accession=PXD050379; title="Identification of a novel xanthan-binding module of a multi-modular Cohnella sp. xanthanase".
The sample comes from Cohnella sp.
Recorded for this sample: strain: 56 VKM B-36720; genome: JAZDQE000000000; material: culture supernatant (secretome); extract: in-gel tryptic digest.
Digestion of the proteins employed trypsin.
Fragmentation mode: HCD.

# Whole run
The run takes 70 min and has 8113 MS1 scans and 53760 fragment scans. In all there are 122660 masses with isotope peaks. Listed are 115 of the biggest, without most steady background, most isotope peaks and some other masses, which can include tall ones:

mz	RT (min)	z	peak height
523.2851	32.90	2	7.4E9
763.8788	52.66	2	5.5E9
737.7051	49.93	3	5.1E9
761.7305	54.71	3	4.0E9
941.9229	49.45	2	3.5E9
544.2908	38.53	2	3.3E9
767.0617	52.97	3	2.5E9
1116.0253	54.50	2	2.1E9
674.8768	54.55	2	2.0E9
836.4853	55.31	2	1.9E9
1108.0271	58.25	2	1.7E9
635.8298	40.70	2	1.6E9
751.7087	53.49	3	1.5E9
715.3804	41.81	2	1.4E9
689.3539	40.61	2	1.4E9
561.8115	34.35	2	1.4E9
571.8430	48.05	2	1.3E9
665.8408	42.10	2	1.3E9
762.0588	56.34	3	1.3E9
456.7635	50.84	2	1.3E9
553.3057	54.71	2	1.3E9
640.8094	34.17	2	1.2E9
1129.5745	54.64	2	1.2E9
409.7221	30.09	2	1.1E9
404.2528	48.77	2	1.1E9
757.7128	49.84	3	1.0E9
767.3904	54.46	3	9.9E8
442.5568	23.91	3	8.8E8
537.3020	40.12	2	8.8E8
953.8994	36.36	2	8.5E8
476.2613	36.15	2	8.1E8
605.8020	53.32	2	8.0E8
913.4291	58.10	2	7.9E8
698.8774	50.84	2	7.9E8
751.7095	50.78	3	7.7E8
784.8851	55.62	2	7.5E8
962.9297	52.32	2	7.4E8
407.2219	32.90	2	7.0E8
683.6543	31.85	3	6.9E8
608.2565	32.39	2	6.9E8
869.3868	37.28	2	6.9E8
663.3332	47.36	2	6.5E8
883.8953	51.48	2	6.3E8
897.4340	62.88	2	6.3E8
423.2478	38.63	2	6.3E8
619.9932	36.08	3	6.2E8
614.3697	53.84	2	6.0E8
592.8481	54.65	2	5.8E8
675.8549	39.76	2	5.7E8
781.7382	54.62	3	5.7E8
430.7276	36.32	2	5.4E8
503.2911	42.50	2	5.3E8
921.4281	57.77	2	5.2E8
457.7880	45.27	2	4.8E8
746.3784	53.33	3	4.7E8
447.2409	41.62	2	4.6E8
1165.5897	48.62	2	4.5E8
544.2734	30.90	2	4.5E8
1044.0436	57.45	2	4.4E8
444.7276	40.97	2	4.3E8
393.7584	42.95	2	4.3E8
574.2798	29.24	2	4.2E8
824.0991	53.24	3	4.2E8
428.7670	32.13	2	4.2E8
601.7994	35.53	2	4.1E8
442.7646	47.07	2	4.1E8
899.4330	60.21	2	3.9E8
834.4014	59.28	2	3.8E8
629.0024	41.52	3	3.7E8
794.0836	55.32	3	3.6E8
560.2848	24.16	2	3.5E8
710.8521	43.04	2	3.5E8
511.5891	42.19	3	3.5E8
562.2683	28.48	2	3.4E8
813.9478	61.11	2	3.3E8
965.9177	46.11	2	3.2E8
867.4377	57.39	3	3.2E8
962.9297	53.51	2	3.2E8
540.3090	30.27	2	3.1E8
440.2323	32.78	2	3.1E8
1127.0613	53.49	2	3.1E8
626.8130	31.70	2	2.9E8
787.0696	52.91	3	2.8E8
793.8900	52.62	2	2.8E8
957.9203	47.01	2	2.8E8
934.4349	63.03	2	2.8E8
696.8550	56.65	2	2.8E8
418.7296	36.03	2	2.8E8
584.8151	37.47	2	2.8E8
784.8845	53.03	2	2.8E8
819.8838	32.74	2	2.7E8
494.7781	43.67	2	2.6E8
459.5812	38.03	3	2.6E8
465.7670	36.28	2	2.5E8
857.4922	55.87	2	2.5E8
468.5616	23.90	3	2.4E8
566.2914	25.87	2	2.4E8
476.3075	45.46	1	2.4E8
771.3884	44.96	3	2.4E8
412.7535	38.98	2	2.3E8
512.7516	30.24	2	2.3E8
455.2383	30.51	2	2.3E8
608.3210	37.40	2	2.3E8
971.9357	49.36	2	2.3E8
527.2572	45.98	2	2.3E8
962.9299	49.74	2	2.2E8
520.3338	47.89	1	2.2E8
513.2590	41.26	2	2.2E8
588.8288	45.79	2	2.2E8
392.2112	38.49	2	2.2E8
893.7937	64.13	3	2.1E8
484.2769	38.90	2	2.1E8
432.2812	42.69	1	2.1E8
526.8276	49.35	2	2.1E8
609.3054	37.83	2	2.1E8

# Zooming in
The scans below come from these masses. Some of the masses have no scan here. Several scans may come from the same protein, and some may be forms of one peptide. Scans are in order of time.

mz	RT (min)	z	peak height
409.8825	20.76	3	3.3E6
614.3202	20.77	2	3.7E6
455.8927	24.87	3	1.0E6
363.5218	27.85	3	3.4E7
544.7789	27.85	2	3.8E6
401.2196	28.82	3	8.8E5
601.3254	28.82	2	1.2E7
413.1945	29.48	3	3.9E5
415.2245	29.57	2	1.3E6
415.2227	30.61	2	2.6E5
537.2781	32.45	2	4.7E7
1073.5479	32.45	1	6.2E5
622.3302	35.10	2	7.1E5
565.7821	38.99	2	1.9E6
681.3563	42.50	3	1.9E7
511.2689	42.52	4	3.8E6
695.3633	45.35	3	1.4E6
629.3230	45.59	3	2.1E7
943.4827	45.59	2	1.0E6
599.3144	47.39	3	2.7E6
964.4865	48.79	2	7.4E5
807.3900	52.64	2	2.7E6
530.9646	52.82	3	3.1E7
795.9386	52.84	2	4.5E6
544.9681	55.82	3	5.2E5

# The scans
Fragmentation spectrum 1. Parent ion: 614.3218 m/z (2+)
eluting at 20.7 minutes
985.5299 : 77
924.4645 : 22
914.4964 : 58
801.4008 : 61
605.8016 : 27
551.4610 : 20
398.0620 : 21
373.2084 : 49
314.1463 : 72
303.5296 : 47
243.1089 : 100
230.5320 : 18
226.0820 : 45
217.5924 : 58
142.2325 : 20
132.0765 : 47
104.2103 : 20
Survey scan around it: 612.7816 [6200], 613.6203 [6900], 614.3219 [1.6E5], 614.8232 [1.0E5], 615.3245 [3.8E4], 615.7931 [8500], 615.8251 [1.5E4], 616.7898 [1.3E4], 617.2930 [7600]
Suggested sequence: NQALNEGKPEK
Confidence: 90%
Other candidates: none close
Fragment annotation:
- y3, 373.2084
- y8, 914.4964
- y9, 985.5299
- b2, 243.1089
- b3, 314.1463
- b2-NH3, 226.0820
- parent-NH3++, 605.8016

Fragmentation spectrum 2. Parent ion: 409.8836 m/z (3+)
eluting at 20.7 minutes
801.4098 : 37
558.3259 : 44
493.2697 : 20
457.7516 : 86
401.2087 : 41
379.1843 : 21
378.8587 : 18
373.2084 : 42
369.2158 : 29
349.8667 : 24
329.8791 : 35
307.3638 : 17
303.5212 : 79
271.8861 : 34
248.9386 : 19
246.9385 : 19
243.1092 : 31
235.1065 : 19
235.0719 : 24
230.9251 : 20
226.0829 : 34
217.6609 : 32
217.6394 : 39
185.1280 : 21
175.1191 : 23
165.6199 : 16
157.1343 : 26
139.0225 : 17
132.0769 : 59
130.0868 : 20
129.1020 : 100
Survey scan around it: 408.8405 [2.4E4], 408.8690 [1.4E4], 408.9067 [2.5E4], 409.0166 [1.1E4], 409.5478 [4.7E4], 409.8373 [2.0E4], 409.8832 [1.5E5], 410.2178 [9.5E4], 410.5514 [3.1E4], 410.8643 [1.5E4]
Suggested sequence: NQALNEGKPEK
Confidence: 99%
Other candidates: none close
Fragment annotation:
- y3, 373.2084
- y5, 558.3259
- y7, 801.4098
- y7++, 401.2087
- y8++, 457.7516
- y9++, 493.2697
- b2, 243.1092
- y1-H2O, 129.1020
- y1-NH3, 130.0868
- b2-NH3, 226.0829

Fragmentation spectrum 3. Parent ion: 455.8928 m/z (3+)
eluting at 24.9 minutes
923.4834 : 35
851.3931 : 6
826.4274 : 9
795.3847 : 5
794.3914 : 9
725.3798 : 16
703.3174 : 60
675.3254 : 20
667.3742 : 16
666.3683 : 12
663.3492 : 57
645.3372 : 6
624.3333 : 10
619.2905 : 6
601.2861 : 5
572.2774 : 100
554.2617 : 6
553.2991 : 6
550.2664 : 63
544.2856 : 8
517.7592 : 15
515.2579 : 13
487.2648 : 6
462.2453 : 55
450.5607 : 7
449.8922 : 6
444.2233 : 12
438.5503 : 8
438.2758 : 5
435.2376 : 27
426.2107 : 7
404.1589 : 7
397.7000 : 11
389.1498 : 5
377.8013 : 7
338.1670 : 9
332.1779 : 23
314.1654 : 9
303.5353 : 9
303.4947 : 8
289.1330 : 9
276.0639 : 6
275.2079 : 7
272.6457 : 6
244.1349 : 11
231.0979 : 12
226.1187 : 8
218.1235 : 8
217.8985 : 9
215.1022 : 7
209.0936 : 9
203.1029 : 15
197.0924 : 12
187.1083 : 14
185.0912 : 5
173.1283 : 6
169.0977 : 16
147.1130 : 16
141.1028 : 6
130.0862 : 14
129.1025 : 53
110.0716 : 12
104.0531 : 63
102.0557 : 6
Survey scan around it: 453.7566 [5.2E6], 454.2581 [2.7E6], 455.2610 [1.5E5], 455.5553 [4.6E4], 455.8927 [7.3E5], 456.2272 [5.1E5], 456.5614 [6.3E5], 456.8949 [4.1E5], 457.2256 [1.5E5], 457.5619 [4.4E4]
Suggested sequence: ERTGAGMLDC[Carbamidomethyl]KK
Confidence: 99%
Other candidates: none close
Fragment annotation:
- y1, 147.1130
- y2, 275.2079
- y3, 435.2376
- y3++, 218.1235
- y4, 550.2664
- y5, 663.3492
- y5++, 332.1779
- y6, 794.3914
- y6++, 397.7000
- y7++, 426.2107
- b4, 444.2233
- b5, 515.2579
- b6, 572.2774
- b7, 703.3174
- y1-H2O, 129.1025
- y1-NH3, 130.0862
- y5-H2O, 645.3372
- b6-H2O, 554.2617
- a1, 102.0557
- a5, 487.2648
- a6, 544.2856
- a7, 675.3254
- parent-H2O+++, 449.8922
- internal DC[Carbamidomethyl], 276.0639
- internal C[Carbamidomethyl]K, 289.1330
- internal LDC[Carbamidomethyl], 389.1498
- internal DC[Carbamidomethyl]K, 404.1589
- Imm-M, 104.0531

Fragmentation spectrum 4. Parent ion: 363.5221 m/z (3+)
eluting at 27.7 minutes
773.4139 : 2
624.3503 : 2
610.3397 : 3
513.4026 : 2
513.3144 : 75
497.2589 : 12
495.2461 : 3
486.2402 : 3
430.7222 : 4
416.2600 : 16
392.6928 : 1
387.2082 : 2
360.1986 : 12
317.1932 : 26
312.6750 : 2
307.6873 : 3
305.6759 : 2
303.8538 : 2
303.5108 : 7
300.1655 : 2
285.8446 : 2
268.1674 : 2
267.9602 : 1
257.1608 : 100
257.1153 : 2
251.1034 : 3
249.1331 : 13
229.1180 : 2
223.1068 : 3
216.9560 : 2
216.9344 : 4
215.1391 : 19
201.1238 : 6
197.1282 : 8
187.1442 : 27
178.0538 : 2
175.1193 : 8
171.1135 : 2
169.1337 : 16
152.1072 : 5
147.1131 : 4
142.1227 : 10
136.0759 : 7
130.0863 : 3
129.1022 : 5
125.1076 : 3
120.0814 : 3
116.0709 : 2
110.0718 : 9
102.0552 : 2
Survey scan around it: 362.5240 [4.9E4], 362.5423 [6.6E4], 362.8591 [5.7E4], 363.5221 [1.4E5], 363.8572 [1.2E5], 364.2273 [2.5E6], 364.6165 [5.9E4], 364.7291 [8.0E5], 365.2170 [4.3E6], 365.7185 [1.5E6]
Suggested sequence: VESYIHGAGR
Confidence: 99%
Other candidates: none close
Fragment annotation:
- y1, 175.1193
- y4, 360.1986
- y5, 497.2589
- y5++, 249.1331
- y6, 610.3397
- y6++, 305.6759
- y7, 773.4139
- y7++, 387.2082
- y8++, 430.7222
- y9++, 495.2461
- b2, 229.1180
- y9-H2O++, 486.2402
- a2, 201.1238
- Imm-E, 102.0552
- Imm-H, 110.0718
- Imm-Y, 136.0759

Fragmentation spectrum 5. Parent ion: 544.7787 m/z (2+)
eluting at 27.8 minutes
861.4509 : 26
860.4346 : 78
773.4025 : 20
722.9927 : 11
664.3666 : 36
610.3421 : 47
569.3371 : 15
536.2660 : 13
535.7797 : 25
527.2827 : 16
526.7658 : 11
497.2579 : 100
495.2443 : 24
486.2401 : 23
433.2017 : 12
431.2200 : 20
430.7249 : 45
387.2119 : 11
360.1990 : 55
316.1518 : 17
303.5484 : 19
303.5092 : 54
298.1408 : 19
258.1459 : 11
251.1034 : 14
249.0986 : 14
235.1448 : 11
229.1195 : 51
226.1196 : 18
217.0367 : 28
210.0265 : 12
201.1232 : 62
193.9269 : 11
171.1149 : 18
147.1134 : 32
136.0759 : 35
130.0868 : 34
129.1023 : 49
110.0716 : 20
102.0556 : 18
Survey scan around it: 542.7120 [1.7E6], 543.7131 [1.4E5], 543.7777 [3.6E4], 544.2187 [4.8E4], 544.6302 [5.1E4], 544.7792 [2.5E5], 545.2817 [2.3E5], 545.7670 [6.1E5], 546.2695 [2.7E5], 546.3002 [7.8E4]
Same neutral mass as scan 4, in a different charge state and at about the same time. Recurring here: that scan's b2, y4, y5, y6, y7, y7++, y8++ and y9++.
Suggested sequence: VESYIHGAGR
Confidence: 99%
Other candidates: none close
Fragment annotation:
- y4, 360.1990
- y5, 497.2579
- y6, 610.3421
- y7, 773.4025
- y7++, 387.2119
- y8, 860.4346
- y8++, 430.7249
- y9++, 495.2443
- b2, 229.1195
- b3, 316.1518
- y9-H2O++, 486.2401
- b3-H2O, 298.1408
- a2, 201.1232
- parent-H2O++, 535.7797
- parent-NH3++, 536.2660
- internal SY, 251.1034
- Imm-E, 102.0556
- Imm-H, 110.0716
- Imm-Y, 136.0759

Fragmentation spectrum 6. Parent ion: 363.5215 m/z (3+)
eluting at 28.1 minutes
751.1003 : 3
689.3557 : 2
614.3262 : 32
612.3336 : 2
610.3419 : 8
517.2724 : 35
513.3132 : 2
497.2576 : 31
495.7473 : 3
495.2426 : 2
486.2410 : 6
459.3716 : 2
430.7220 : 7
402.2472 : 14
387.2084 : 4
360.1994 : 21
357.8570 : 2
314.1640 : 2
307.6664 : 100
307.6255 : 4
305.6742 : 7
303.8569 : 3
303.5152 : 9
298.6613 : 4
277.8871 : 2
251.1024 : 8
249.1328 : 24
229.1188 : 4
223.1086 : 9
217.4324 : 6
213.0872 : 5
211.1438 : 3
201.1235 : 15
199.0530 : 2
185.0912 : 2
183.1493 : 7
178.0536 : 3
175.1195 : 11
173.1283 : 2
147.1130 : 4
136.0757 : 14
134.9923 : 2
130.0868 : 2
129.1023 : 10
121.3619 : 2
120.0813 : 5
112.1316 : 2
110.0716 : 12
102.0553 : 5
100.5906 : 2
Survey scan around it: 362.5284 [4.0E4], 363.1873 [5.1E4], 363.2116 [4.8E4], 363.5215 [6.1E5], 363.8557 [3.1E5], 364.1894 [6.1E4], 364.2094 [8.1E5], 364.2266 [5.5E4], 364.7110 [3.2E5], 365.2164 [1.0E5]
The same neutral mass as scan 5, at another charge and at about the same time. The peaks in common include scan 5's b2, y4, y5, y6, y7++, y8++ and y9++.
Suggested sequence: VESYIHGAGR
Confidence: 99%
Other candidates: none close
Fragment annotation:
- y1, 175.1195
- y4, 360.1994
- y5, 497.2576
- y5++, 249.1328
- y6, 610.3419
- y6++, 305.6742
- y7++, 387.2084
- y8++, 430.7220
- y9++, 495.2426
- b2, 229.1188
- y9-H2O++, 486.2410
- a2, 201.1235
- Imm-E, 102.0553
- Imm-H, 110.0716
- Imm-Y, 136.0757

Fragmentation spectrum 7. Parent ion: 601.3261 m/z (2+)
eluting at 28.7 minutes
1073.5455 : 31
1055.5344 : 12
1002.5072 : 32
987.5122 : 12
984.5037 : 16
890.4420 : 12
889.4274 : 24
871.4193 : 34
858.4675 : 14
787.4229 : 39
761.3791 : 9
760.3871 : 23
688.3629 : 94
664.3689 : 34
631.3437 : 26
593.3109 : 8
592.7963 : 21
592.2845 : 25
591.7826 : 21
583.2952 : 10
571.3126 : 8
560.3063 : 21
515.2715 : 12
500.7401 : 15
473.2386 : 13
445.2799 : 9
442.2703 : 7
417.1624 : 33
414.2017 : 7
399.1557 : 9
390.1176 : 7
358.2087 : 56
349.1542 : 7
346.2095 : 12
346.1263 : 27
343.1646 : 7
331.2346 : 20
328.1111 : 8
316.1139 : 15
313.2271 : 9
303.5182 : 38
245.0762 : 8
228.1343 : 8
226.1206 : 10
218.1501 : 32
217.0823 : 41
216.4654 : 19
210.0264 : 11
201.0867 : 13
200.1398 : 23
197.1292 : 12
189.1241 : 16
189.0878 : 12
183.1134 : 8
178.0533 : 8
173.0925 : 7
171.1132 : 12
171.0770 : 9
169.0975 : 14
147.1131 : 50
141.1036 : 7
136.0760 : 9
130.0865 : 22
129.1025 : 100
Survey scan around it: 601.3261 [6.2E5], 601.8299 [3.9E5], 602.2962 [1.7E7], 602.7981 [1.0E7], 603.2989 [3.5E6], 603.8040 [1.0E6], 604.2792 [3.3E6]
Suggested sequence: KALEEAGGDIAK
Confidence: 99%
Other candidates: none close
Fragment annotation:
- y1, 147.1131
- y2, 218.1501
- y3, 331.2346
- y6, 560.3063
- y7, 631.3437
- y8, 760.3871
- y9, 889.4274
- y10, 1002.5072
- y11, 1073.5455
- b2, 200.1398
- b3, 313.2271
- b4, 442.2703
- b5, 571.3126
- b9, 871.4193
- b10, 984.5037
- b11, 1055.5344
- y1-H2O, 129.1025
- y1-NH3, 130.0865
- b2-NH3, 183.1134
- internal GGDI, 343.1646

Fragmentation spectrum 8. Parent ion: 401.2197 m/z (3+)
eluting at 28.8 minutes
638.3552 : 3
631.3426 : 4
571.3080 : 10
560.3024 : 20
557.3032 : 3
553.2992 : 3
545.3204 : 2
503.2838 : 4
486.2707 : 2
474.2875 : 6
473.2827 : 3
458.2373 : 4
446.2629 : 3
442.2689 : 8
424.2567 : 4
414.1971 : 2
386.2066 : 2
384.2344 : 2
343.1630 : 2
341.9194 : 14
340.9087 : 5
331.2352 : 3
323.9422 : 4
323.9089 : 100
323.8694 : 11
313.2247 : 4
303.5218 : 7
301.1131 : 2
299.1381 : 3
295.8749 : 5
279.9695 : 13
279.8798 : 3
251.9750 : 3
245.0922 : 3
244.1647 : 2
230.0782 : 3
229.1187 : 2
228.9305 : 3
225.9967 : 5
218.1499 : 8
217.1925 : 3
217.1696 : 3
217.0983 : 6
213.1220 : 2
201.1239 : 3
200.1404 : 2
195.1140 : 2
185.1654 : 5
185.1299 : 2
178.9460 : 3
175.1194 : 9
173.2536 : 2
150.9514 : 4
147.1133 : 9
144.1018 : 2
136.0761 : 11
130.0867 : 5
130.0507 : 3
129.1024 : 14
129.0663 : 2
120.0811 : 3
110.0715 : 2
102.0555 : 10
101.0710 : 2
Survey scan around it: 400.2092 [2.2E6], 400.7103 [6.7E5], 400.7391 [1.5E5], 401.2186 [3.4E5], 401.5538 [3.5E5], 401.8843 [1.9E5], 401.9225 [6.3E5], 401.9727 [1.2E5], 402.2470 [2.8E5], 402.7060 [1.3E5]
The same neutral mass as scan 7, in a different charge state and at about the same time. Shared peaks include scan 7's b3, b4, b5, y1, y2, y3, y6 and y7.
Suggested sequence: KALEEAGGDIAK
Confidence: 99%
Other candidates: none close
Fragment annotation:
- y1, 147.1133
- y2, 218.1499
- y3, 331.2352
- y4, 446.2629
- y5, 503.2838
- y6, 560.3024
- y7, 631.3426
- b2, 200.1404
- b3, 313.2247
- b4, 442.2689
- b5, 571.3080
- y1-H2O, 129.1024
- y1-NH3, 130.0867
- y2-NH3, 201.1239
- b4-H2O, 424.2567
- b4-NH3++, 213.1220
- b5-H2O, 553.2992
- internal GGD, 230.0782
- internal AGGD, 301.1131
- internal GGDI, 343.1630
- Imm-E, 102.0555

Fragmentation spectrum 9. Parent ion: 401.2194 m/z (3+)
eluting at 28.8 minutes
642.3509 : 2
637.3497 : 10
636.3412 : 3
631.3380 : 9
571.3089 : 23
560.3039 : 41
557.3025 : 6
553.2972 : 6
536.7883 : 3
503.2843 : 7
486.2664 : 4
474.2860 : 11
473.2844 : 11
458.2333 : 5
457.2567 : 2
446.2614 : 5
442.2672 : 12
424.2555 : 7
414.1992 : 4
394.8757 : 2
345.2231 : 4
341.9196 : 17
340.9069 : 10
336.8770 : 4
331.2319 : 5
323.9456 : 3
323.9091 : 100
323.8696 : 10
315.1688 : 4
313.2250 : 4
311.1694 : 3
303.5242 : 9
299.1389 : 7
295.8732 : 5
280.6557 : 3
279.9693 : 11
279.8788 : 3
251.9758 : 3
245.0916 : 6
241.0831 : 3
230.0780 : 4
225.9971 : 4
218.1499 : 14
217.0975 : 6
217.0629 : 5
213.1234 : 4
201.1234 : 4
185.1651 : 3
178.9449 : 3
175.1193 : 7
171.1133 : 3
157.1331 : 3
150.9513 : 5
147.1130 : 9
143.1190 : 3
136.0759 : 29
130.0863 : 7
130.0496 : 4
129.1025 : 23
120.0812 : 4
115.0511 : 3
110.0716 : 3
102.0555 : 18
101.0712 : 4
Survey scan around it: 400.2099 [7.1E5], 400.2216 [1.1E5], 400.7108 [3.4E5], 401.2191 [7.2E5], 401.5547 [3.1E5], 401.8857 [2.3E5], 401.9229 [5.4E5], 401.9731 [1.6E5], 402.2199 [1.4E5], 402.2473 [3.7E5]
The same precursor as scan 8 and at about the same time. Recurring here: scan 8's b5, y1, y2, y3, y4, y5, y6 and y7.
Suggested sequence: KALEEAGGDIAK
Confidence: 99%
Other candidates: none close
Fragment annotation:
- y1, 147.1130
- y2, 218.1499
- y3, 331.2319
- y4, 446.2614
- y5, 503.2843
- y6, 560.3039
- y6++, 280.6557
- y7, 631.3380
- b3, 313.2250
- b4, 442.2672
- b5, 571.3089
- b6, 642.3509
- y1-H2O, 129.1025
- y1-NH3, 130.0863
- y2-NH3, 201.1234
- b4-H2O, 424.2555
- b4-NH3++, 213.1234
- b5-H2O, 553.2972
- internal GGD, 230.0780
- Imm-E, 102.0555

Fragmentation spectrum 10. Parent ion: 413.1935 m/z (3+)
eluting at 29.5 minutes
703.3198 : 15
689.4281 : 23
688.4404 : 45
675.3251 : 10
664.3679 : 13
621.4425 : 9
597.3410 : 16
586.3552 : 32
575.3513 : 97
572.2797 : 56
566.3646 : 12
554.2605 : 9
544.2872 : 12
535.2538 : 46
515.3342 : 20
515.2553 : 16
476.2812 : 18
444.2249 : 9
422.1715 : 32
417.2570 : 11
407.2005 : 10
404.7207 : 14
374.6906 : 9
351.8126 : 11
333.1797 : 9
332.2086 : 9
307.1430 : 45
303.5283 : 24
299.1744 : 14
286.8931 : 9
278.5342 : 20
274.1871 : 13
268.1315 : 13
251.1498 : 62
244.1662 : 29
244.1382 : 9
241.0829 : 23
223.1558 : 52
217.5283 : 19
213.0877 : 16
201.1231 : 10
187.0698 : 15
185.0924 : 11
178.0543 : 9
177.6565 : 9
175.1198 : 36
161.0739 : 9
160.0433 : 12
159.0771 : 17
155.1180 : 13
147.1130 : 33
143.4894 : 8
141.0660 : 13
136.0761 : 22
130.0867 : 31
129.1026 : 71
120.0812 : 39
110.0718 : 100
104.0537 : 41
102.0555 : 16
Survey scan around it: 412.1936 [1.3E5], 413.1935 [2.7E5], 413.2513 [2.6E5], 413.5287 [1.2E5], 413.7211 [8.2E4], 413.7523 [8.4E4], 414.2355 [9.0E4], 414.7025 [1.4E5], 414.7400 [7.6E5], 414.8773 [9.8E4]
Compared with scan 3, this peptide measures about 128.10 Da lighter. The peaks in common include that scan's b4, b5, b6, b7 and y1. Moved by the same mass, divided by the ion's charge: scan 3's y3 to 307.1430 (y2 here), y4 to 422.1715 (y3 here), y5 to 535.2538 (y4 here), y5++ to 268.1315 (y4++ here).
Suggested sequence: ERTGAGMLDC[Carbamidomethyl]K
Confidence: 99%
Other candidates: none close
Fragment annotation:
- y1, 147.1130
- y2, 307.1430
- y3, 422.1715
- y4, 535.2538
- y4++, 268.1315
- b4, 444.2249
- b5, 515.2553
- b6, 572.2797
- b7, 703.3198
- y1-H2O, 129.1026
- y1-NH3, 130.0867
- a1, 102.0555
- a6, 544.2872
- a7, 675.3251
- Imm-M, 104.0537

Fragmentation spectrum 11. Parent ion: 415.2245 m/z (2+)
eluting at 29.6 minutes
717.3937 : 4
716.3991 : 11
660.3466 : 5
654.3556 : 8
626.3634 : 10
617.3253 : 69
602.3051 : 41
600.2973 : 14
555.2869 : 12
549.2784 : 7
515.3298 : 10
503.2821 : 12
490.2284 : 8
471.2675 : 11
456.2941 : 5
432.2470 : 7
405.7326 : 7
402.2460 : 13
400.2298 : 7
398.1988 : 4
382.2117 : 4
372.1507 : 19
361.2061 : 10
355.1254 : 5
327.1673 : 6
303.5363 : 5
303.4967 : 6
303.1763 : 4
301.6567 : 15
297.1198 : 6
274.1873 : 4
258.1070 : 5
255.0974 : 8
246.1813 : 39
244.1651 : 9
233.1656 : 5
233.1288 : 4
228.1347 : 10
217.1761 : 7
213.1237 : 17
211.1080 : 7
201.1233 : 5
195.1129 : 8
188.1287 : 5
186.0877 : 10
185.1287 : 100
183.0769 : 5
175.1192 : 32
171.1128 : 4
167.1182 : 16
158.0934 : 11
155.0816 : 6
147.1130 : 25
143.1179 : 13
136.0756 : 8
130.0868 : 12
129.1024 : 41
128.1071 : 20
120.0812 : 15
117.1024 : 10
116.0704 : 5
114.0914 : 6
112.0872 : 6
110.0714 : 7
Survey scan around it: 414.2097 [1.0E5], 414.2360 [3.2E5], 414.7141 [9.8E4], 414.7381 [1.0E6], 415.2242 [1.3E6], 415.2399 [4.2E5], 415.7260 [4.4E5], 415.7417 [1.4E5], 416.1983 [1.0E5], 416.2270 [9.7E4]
Suggested sequence: [Acetyl]-AVNAADVK
Confidence: 99%
Other candidates: none close
Fragment annotation:
- y1, 147.1130
- y2, 246.1813
- y3, 361.2061
- y4, 432.2470
- y5, 503.2821
- y6, 617.3253
- y7, 716.3991
- b2, 213.1237
- b3, 327.1673
- b4, 398.1988
- y1-H2O, 129.1024
- y1-NH3, 130.0868
- y6-NH3, 600.2973
- b2-H2O, 195.1129
- a2, 185.1287
- internal NA-CO, 158.0934
- internal NA, 186.0877
- internal AAD, 258.1070
- internal NAAD, 372.1507

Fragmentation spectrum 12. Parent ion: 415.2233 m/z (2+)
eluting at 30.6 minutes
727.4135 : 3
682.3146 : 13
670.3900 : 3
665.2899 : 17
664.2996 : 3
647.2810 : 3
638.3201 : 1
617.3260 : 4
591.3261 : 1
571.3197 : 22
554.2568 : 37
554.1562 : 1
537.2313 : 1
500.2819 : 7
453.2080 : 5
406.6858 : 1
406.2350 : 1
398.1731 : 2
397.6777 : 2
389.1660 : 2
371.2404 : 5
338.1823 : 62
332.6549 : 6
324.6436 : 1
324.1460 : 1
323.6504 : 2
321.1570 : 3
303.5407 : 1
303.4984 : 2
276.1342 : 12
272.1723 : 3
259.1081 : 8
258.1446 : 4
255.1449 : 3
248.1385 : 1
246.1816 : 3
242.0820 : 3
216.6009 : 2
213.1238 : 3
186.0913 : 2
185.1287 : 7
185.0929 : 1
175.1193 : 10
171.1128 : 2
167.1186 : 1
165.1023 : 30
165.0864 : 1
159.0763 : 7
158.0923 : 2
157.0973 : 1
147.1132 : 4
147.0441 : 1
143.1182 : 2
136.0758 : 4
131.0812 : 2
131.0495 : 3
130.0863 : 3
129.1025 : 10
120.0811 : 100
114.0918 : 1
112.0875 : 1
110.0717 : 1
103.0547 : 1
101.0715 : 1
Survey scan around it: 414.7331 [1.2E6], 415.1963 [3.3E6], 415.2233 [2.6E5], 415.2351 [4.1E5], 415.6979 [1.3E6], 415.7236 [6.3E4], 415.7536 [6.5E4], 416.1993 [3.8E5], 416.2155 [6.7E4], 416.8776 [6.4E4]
The same precursor as scan 11. The peaks in common include that scan's b2, y1, y2 and y6.
Suggested sequence: [Acetyl]-AVNAADVK
Confidence: 90%
Other candidates: none close
Fragment annotation:
- y1, 147.1132
- y2, 246.1816
- y6, 617.3260
- b2, 213.1238
- y1-H2O, 129.1025
- y1-NH3, 130.0863
- a2, 185.1287
Likely also present: TGVAEVPR (2+), giving b2 159.0763, y1 175.1193, b3 258.1446, y2 272.1723, y3 371.2404, y4 500.2819, y5 571.3197, y6 670.3900, y7 727.4135

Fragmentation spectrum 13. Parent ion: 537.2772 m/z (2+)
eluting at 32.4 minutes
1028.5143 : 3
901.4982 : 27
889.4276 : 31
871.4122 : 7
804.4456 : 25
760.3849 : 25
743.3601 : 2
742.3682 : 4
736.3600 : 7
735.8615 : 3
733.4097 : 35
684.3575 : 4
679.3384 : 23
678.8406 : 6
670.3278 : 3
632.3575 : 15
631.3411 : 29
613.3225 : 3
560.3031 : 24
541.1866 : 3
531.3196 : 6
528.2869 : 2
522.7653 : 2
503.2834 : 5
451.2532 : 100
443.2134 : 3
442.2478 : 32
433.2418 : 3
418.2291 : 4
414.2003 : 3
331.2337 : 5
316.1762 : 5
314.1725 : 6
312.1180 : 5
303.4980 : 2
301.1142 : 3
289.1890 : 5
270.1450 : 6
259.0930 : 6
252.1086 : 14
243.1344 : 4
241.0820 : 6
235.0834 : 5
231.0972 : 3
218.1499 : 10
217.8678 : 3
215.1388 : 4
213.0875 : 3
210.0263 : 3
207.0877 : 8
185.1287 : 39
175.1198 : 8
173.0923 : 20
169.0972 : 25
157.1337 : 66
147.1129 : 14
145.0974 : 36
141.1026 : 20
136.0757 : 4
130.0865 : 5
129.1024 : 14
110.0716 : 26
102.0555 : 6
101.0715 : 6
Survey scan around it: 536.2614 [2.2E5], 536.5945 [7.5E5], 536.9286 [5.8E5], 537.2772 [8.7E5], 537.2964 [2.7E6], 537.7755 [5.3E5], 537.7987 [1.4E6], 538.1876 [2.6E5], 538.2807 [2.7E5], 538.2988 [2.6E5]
Against scan 9, this peptide measures about 128.10 Da lighter. Recurring here: that scan's y1, y2, y3, y5, y6 and y7. Shifted by that mass: scan 9's b3 to 185.1287 (b2 here), b4 to 314.1725 (b3 here), b5 to 443.2134 (b4 here).
Suggested sequence: ALEEAGGDIAK
Confidence: 99%
Other candidates: none close
Fragment annotation:
- y1, 147.1129
- y2, 218.1499
- y3, 331.2337
- y5, 503.2834
- y6, 560.3031
- y7, 631.3411
- y7++, 316.1762
- y8, 760.3849
- y9, 889.4276
- b2, 185.1287
- b3, 314.1725
- b4, 443.2134
- y1-H2O, 129.1024
- y1-NH3, 130.0865
- y8-H2O, 742.3682
- y8-NH3, 743.3601
- y9-H2O, 871.4122
- a2, 157.1337
- internal AGGD, 301.1142
- Imm-E, 102.0555

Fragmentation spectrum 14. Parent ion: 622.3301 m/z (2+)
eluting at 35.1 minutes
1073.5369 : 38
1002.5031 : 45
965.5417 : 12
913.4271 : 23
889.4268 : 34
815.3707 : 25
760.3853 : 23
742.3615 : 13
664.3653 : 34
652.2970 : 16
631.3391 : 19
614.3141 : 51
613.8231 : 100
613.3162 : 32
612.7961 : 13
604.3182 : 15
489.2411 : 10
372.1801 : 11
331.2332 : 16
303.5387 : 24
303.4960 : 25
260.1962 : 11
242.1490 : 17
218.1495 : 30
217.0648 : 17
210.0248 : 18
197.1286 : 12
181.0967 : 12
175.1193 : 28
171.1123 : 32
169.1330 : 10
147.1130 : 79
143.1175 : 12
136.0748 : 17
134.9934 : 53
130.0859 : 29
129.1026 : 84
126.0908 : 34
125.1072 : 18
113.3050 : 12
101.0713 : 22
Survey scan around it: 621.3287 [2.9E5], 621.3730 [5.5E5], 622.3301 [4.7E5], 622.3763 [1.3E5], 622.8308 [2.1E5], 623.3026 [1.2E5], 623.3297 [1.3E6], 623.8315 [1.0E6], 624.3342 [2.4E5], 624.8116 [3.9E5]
Compared with scan 7, the neutral mass is about 42.01 Da heavier. Recurring here: that scan's y1, y2, y3, y7, y8, y9, y10 and y11. Shifted by that mass: that scan's b2 to 242.1490, b5 to 613.3162, b9 to 913.4271.
Suggested sequence: [Acetyl]-KALEEAGGDIAK
Confidence: 90%
Other candidates: none close
Fragment annotation:
- y1, 147.1130
- y2, 218.1495
- y3, 331.2332
- y7, 631.3391
- y8, 760.3853
- y9, 889.4268
- y10, 1002.5031
- y11, 1073.5369
- b1, 171.1123
- b2, 242.1490
- b5, 613.3162
- b9, 913.4271
- y1-H2O, 129.1026
- y1-NH3, 130.0859
- y7-NH3, 614.3141
- y8-H2O, 742.3615
- y8-NH3++, 372.1801
- a1, 143.1175
- parent-NH3++, 613.8231

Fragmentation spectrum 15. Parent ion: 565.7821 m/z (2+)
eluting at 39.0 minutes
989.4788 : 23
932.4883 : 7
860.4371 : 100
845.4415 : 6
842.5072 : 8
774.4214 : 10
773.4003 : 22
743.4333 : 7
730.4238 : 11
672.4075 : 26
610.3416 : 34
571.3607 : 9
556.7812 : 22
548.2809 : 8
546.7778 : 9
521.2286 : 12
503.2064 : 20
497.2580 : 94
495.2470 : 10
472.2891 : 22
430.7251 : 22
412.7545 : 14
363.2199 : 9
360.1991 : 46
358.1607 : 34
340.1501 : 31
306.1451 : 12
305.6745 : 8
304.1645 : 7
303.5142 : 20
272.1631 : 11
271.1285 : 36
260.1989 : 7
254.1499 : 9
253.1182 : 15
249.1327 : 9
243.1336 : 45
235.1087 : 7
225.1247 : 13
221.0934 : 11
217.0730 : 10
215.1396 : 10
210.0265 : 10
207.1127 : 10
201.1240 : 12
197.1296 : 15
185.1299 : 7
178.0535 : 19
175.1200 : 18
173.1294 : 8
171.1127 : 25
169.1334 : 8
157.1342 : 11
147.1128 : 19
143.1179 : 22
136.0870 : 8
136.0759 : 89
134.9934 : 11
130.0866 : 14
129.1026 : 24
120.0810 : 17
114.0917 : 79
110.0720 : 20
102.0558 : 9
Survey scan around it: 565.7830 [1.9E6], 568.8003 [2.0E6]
Relative to scan 4, this peptide measures about 42.01 Da heavier. Shared peaks include that scan's y4, y5, y5++, y6, y6++, y7, y8++ and y9++. Shifted by that mass: scan 4's b2 to 271.1285.
Suggested sequence: [Acetyl]-VESYIHGAGR
Confidence: 85%
Other candidates: something unlisted, probability 15%
Fragment annotation:
- y1, 175.1200
- y4, 360.1991
- y5, 497.2580
- y5++, 249.1327
- y6, 610.3416
- y6++, 305.6745
- y7, 773.4003
- y8, 860.4371
- y8++, 430.7251
- y9, 989.4788
- y9++, 495.2470
- b2, 271.1285
- b3, 358.1607
- b4, 521.2286
- b2-H2O, 253.1182
- b3-H2O, 340.1501
- a1, 114.0917
- a2, 243.1336
- parent-H2O++, 556.7812
- Imm-E, 102.0558
- Imm-H, 110.0720
- Imm-Y, 136.0759

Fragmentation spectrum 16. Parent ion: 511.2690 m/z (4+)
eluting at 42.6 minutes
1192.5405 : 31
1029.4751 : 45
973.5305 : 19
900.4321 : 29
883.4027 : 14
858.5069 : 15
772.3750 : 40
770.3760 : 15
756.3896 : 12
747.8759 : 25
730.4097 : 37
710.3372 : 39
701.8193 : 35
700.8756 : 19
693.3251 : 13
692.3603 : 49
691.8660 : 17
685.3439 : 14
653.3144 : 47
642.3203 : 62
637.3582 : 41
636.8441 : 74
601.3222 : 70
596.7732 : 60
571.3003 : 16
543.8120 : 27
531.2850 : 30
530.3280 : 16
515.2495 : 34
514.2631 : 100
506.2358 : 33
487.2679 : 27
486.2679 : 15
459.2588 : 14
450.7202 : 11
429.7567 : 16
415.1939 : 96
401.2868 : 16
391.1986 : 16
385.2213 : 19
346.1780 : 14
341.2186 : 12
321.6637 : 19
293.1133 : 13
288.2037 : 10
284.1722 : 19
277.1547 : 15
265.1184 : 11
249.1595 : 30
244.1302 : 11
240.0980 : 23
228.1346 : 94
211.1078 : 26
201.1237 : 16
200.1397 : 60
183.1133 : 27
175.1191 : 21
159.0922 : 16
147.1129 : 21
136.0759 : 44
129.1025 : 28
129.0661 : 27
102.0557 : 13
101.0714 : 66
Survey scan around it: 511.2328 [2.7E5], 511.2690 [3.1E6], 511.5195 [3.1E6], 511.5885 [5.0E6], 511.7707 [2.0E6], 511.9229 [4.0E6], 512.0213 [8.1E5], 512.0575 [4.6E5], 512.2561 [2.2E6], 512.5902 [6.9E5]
Suggested sequence: REEVQQADLDKEAEILR
Confidence: 99%
Other candidates: none close
Fragment annotation:
- y1, 175.1191
- y2, 288.2037
- y3, 401.2868
- y4, 530.3280
- y6, 730.4097
- y7, 858.5069
- y7++, 429.7567
- y8, 973.5305
- y8++, 487.2679
- y9++, 543.8120
- y10++, 601.3222
- y11++, 636.8441
- y12++, 700.8756
- b3, 415.1939
- b4, 514.2631
- b5, 642.3203
- b5++, 321.6637
- b6, 770.3760
- y12-H2O++, 691.8660
- y12-NH3++, 692.3603
- y13-NH3++, 756.3896
- a4, 486.2679
- Imm-Q, 101.0714
- Imm-E, 102.0557

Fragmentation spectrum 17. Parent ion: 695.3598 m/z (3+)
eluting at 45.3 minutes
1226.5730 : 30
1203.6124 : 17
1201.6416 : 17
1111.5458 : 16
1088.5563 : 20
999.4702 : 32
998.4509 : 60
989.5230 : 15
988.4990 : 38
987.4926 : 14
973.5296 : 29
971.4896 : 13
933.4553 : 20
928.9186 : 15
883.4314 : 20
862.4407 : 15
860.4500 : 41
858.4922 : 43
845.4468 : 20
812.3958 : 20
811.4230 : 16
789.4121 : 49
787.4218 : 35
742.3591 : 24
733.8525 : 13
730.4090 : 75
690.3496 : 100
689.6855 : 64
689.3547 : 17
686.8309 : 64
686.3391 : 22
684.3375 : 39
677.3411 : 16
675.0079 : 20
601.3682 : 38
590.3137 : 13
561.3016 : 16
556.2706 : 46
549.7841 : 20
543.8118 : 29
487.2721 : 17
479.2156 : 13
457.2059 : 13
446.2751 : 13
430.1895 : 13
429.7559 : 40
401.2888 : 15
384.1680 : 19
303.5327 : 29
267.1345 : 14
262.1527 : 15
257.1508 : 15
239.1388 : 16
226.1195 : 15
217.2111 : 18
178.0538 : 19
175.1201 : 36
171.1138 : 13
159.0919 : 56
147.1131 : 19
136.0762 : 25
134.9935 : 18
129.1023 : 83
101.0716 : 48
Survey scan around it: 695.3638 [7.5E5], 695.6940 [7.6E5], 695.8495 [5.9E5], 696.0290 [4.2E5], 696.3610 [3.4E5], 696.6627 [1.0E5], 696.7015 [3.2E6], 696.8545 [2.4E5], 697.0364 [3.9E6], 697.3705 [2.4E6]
Against scan 16, this peptide measures about 42.01 Da heavier. Recurring here: that scan's y1, y3, y6, y7, y7++, y8, y8++ and y9++. Moved by the same mass: that scan's b3 to 457.2059, b4 to 556.2706, b5 to 684.3375, b6 to 812.3958.
Suggested sequence: [Acetyl]-REEVQQADLDKEAEILR
Confidence: 65%
Other candidates: something unlisted, probability 35%
Fragment annotation:
- y1, 175.1201
- y3, 401.2888
- y5, 601.3682
- y6, 730.4090
- y7, 858.4922
- y7++, 429.7559
- y8, 973.5296
- y8++, 487.2721
- y9++, 543.8118
- y10, 1201.6416
- b3, 457.2059
- b4, 556.2706
- b5, 684.3375
- b6, 812.3958
- b7, 883.4314
- b8, 998.4509
- b9, 1111.5458
- b10, 1226.5730
- b12++, 742.3591
- y4-NH3++, 257.1508
- b12-NH3++, 733.8525
- parent-H2O+++, 689.3547
- parent-NH3+++, 689.6855
- Imm-Q, 101.0716

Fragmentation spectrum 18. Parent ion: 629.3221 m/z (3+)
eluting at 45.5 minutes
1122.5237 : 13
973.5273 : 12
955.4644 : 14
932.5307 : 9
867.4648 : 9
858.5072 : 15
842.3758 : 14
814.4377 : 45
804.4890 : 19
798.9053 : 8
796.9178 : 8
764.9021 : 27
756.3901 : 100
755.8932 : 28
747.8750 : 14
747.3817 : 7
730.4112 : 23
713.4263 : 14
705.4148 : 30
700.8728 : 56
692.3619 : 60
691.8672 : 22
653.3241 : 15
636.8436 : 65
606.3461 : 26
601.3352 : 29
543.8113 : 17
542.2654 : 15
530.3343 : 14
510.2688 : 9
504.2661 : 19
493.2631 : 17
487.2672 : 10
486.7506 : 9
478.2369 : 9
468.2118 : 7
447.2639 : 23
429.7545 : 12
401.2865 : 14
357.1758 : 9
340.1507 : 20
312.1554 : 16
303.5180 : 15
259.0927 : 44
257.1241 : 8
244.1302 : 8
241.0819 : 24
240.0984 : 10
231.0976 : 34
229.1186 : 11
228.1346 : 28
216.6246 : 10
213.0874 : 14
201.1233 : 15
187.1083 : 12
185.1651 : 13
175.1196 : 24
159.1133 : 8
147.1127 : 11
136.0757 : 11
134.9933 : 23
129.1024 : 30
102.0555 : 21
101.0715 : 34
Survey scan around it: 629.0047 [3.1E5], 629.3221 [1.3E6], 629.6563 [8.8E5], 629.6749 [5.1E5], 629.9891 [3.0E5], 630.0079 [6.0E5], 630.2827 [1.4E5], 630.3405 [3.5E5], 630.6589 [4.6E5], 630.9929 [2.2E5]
Relative to scan 16, this peptide measures about 156.10 Da lighter. Recurring here: scan 16's y6, y7, y7++, y8, y8++, y9++, y11++ and y12++. Moved by the same mass: scan 16's b3 to 259.0927 (b2 here).
Suggested sequence: EEVQQADLDKEAEILR
Confidence: 99%
Other candidates: none close
Fragment annotation:
- y1, 175.1196
- y3, 401.2865
- y4, 530.3343
- y6, 730.4112
- y7, 858.5072
- y7++, 429.7545
- y8, 973.5273
- y8++, 487.2672
- y9++, 543.8113
- y11++, 636.8436
- y12++, 700.8728
- y13++, 764.9021
- y13+++, 510.2688
- y14++, 814.4377
- b2, 259.0927
- y12-H2O++, 691.8672
- y12-NH3++, 692.3619
- y13-H2O++, 755.8932
- y13-NH3++, 756.3901
- b2-H2O, 241.0819
- b3-H2O, 340.1507
- b4-H2O, 468.2118
- a1, 102.0555
- a2, 231.0976
- internal EV-CO, 201.1233
- internal VQ, 228.1346
- internal EV, 229.1186
- internal DK, 244.1302
- internal QQ, 257.1241
- internal EVQ, 357.1758
- Imm-Q, 101.0715

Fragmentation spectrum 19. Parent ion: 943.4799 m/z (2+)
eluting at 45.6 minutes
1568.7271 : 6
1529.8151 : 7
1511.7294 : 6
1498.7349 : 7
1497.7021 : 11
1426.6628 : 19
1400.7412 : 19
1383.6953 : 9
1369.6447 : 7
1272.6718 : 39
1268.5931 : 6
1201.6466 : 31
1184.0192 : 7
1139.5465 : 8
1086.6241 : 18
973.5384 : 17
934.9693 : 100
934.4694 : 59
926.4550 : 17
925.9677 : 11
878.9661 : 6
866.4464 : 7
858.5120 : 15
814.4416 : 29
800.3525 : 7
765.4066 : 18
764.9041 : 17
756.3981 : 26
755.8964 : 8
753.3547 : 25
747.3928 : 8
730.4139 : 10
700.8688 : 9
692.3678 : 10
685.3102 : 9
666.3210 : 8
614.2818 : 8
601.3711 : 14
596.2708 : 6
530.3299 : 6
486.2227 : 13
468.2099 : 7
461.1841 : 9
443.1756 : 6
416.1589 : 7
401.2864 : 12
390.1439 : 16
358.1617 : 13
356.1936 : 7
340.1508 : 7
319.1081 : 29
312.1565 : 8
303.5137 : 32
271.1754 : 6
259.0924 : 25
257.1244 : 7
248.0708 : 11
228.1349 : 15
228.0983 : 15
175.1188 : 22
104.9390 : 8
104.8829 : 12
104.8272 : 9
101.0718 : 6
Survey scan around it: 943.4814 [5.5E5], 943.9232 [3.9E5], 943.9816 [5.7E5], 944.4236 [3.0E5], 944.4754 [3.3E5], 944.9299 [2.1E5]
Same neutral mass as scan 18, at another charge and at about the same time. Recurring here: that scan's y3, y4, y6, y7, y8, y12++, y13++ and y14++.
Suggested sequence: EEVQQADLDKEAEILR
Confidence: 99%
Other candidates: none close
Fragment annotation:
- y1, 175.1188
- y3, 401.2864
- y4, 530.3299
- y5, 601.3711
- y6, 730.4139
- y7, 858.5120
- y8, 973.5384
- y9, 1086.6241
- y10, 1201.6466
- y11, 1272.6718
- y12, 1400.7412
- y12++, 700.8688
- y13++, 764.9041
- y14++, 814.4416
- y15++, 878.9661
- b2, 259.0924
- b3, 358.1617
- b4, 486.2227
- b5, 614.2818
- b6, 685.3102
- b7, 800.3525
- y2-NH3, 271.1754
- y12-NH3, 1383.6953
- y12-NH3++, 692.3678
- y13-H2O++, 755.8964
- y13-NH3++, 756.3981
- b3-H2O, 340.1508
- b4-H2O, 468.2099
- b5-H2O, 596.2708
- parent-H2O++, 934.4694
- parent-NH3++, 934.9693
- internal VQ, 228.1349
- internal QQ, 257.1244
- internal VQQ, 356.1936
- Imm-Q, 101.0718
- y13++ M+1, 765.4066

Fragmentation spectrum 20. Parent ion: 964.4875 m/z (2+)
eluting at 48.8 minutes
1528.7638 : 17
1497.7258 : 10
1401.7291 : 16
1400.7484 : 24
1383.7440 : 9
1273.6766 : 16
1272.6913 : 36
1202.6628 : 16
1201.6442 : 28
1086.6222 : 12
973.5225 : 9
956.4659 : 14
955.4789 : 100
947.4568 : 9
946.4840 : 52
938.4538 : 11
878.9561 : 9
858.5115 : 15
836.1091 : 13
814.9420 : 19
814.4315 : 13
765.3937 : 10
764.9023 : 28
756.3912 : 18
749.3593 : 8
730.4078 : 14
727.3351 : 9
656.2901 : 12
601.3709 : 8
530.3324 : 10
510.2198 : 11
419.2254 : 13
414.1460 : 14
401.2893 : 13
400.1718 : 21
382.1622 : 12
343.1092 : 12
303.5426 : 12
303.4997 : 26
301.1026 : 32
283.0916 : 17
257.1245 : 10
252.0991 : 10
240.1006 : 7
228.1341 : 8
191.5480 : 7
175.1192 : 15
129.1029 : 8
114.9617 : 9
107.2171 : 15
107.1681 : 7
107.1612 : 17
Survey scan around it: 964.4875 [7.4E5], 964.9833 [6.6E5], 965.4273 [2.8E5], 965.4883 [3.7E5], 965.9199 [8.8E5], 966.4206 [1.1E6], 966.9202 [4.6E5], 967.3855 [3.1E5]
Compared with scan 19, this peptide measures about 42.02 Da heavier. Recurring here: scan 19's y8, y9, y10, y11, y12, y13++, y14++ and y15++. Shifted by that mass: that scan's b2 to 301.1026, b3 to 400.1718, b5 to 656.2901, b6 to 727.3351.
Suggested sequence: [Acetyl]-EEVQQADLDKEAEILR
Confidence: 70%
Other candidates: something unlisted, probability 30%
Fragment annotation:
- y1, 175.1192
- y3, 401.2893
- y4, 530.3324
- y5, 601.3709
- y6, 730.4078
- y7, 858.5115
- y8, 973.5225
- y9, 1086.6222
- y10, 1201.6442
- y11, 1272.6913
- y12, 1400.7484
- y13++, 764.9023
- y14++, 814.4315
- y15++, 878.9561
- b2, 301.1026
- b3, 400.1718
- b5, 656.2901
- b6, 727.3351
- y13-NH3++, 756.3912
- b2-H2O, 283.0916
- b3-H2O, 382.1622
- b4-H2O, 510.2198
- parent-H2O++, 955.4789
- internal VQ, 228.1341
- internal QQ, 257.1245

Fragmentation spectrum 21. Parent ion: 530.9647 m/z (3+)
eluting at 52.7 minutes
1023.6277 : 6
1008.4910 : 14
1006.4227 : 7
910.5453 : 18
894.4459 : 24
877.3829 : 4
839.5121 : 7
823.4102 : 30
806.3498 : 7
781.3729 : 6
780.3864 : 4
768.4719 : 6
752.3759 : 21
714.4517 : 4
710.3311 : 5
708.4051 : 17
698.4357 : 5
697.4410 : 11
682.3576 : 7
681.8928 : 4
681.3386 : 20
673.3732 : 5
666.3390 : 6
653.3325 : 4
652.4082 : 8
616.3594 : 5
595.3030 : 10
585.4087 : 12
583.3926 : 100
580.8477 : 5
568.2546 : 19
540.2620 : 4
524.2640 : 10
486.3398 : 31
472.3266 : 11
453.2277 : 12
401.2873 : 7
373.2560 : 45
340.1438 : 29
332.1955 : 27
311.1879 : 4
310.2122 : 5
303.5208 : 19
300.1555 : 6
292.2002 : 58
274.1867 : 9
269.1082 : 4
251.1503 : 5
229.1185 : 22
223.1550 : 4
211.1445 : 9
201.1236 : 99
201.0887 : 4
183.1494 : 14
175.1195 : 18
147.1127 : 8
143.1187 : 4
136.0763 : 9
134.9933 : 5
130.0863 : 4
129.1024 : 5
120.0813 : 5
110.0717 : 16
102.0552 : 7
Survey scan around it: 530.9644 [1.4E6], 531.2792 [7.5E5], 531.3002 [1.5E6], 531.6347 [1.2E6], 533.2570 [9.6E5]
Suggested sequence: DIAMHIAAANPLVVR
Confidence: 99%
Other candidates: none close
Fragment annotation:
- y1, 175.1195
- y2, 274.1867
- y3, 373.2560
- y4, 486.3398
- y5, 583.3926
- y5++, 292.2002
- y6, 697.4410
- y7, 768.4719
- y8, 839.5121
- y9, 910.5453
- y10, 1023.6277
- y11++, 580.8477
- y13++, 681.8928
- b2, 229.1185
- b3, 300.1555
- b5, 568.2546
- b6, 681.3386
- b7, 752.3759
- b8, 823.4102
- b9, 894.4459
- b10, 1008.4910
- y13-NH3++, 673.3732
- a2, 201.1236
- a5, 540.2620
- internal PL-CO, 183.1494
- internal PL, 211.1445
- internal HI-CO, 223.1550
- internal HI, 251.1503
- internal MH, 269.1082
- internal PLV, 310.2122
- internal AMH, 340.1438
- internal IAMH, 453.2277
- Imm-H, 110.0717

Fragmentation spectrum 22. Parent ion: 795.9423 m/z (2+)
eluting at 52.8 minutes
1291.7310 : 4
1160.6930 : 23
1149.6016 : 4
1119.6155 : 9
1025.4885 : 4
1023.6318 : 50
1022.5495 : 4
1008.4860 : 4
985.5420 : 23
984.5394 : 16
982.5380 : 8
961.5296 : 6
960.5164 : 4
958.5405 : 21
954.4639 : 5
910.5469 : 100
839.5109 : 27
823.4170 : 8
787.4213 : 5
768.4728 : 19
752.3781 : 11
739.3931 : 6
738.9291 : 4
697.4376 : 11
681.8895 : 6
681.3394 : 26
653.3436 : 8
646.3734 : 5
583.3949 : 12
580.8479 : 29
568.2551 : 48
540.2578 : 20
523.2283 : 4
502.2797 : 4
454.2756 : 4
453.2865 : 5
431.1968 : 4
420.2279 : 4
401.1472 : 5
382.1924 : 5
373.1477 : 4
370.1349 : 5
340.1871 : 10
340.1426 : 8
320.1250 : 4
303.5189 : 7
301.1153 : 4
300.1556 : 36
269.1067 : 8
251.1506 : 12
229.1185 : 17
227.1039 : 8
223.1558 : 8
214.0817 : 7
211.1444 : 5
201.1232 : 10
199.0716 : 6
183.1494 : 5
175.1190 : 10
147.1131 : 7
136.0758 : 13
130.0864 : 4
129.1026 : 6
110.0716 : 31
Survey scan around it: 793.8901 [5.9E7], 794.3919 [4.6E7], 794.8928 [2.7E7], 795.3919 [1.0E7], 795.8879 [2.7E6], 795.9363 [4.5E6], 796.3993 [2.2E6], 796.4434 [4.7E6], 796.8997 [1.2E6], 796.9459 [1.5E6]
The same neutral mass as scan 21, at another charge and at about the same time. Recurring here: that scan's y5, y6, y7, y8, y9, y10, y11++ and y13++.
Suggested sequence: DIAMHIAAANPLVVR
Confidence: 99%
Other candidates: none close
Fragment annotation:
- y1, 175.1190
- y5, 583.3949
- y6, 697.4376
- y7, 768.4728
- y8, 839.5109
- y9, 910.5469
- y10, 1023.6318
- y11, 1160.6930
- y11++, 580.8479
- y12, 1291.7310
- y12++, 646.3734
- y13++, 681.8895
- b2, 229.1185
- b3, 300.1556
- b4, 431.1968
- b5, 568.2551
- b6, 681.3394
- b7, 752.3781
- b8, 823.4170
- b10, 1008.4860
- a2, 201.1232
- a5, 540.2578
- a6, 653.3436
- internal PL-CO, 183.1494
- internal PL, 211.1444
- internal HI-CO, 223.1558
- internal HI, 251.1506
- internal MH, 269.1067
- internal AMH, 340.1426
- internal MHI, 382.1924
- Imm-H, 110.0716

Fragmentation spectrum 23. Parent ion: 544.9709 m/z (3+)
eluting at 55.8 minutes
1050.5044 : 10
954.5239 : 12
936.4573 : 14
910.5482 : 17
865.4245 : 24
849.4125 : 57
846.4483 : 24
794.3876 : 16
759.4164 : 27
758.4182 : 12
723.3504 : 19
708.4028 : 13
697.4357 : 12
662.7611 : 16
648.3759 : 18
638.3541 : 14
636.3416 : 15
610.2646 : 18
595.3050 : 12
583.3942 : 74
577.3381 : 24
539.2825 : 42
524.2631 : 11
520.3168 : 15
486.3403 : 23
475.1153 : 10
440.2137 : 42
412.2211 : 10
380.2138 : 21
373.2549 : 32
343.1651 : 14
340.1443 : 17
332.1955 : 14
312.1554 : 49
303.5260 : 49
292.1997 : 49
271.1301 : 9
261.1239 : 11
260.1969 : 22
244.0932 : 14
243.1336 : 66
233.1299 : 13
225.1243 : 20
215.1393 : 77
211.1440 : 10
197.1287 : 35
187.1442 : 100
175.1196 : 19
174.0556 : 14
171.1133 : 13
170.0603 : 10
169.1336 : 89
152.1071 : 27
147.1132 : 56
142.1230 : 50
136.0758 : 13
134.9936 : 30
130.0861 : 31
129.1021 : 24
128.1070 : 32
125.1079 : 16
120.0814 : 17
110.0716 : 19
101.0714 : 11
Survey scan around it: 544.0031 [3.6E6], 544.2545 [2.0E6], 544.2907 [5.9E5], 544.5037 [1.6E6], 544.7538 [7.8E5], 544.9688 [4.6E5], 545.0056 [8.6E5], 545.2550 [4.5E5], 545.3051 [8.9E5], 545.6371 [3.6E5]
Suggested sequence: [Acetyl]-DIAMHIAAANPLVVR
Confidence: 50%
Other candidates: something unlisted, probability 50%
Fragment annotation:
- y1, 175.1196
- y3, 373.2549
- y4, 486.3403
- y5, 583.3942
- y5++, 292.1997
- y6, 697.4357
- y9, 910.5482
- b2, 271.1301
- b5, 610.2646
- b6, 723.3504
- b7, 794.3876
- b8, 865.4245
- b9, 936.4573
- b10, 1050.5044
- a2, 243.1336
- internal AMH, 340.1443
- Imm-H, 110.0716

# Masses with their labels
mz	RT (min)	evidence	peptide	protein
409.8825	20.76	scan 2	NQALNEGKPEK	tsf
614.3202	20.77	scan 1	NQALNEGKPEK	tsf
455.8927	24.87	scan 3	ERTGAGMLDC[Carbamidomethyl]KK	tsf
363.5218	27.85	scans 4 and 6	VESYIHGAGR	tsf
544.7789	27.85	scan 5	VESYIHGAGR	tsf
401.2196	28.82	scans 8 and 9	KALEEAGGDIAK	tsf
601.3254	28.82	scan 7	KALEEAGGDIAK	tsf
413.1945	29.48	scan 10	ERTGAGMLDC[Carbamidomethyl]K	tsf
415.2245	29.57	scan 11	[Acetyl]-AVNAADVK	tsf
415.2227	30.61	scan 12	[Acetyl]-AVNAADVK	tsf
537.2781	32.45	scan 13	ALEEAGGDIAK	tsf
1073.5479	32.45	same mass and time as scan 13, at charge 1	ALEEAGGDIAK	tsf
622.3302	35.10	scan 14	[Acetyl]-KALEEAGGDIAK	tsf
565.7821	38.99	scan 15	[Acetyl]-VESYIHGAGR	tsf
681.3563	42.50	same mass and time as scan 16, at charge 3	REEVQQADLDKEAEILR	tsf
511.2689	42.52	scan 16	REEVQQADLDKEAEILR	tsf
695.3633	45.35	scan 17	[Acetyl]-REEVQQADLDKEAEILR (uncertain)	tsf, if the peptide is right
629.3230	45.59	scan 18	EEVQQADLDKEAEILR	tsf
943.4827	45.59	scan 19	EEVQQADLDKEAEILR	tsf
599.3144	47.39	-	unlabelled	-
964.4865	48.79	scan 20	[Acetyl]-EEVQQADLDKEAEILR (uncertain)	tsf, if the peptide is right
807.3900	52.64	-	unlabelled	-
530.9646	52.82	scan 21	DIAMHIAAANPLVVR	tsf
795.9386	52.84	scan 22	DIAMHIAAANPLVVR	tsf
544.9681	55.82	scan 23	[Acetyl]-DIAMHIAAANPLVVR (only a guess)	tsf, if the peptide is right

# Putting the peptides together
- Scans 1, 2, 3, 4, 5, 6, 7, 8, 9, 10, 11, 12, 13, 14, 15, 16, 18, 19, 21 and 22: 10 peptides of Elongation factor Ts (tsf, A0ABT6TH80, Cohnella hashimotonis). These scans cover residues 2-9, 13-35, 61-70 and 96-138 of its 216 residues. Scans 17, 20 and 23 may belong here too.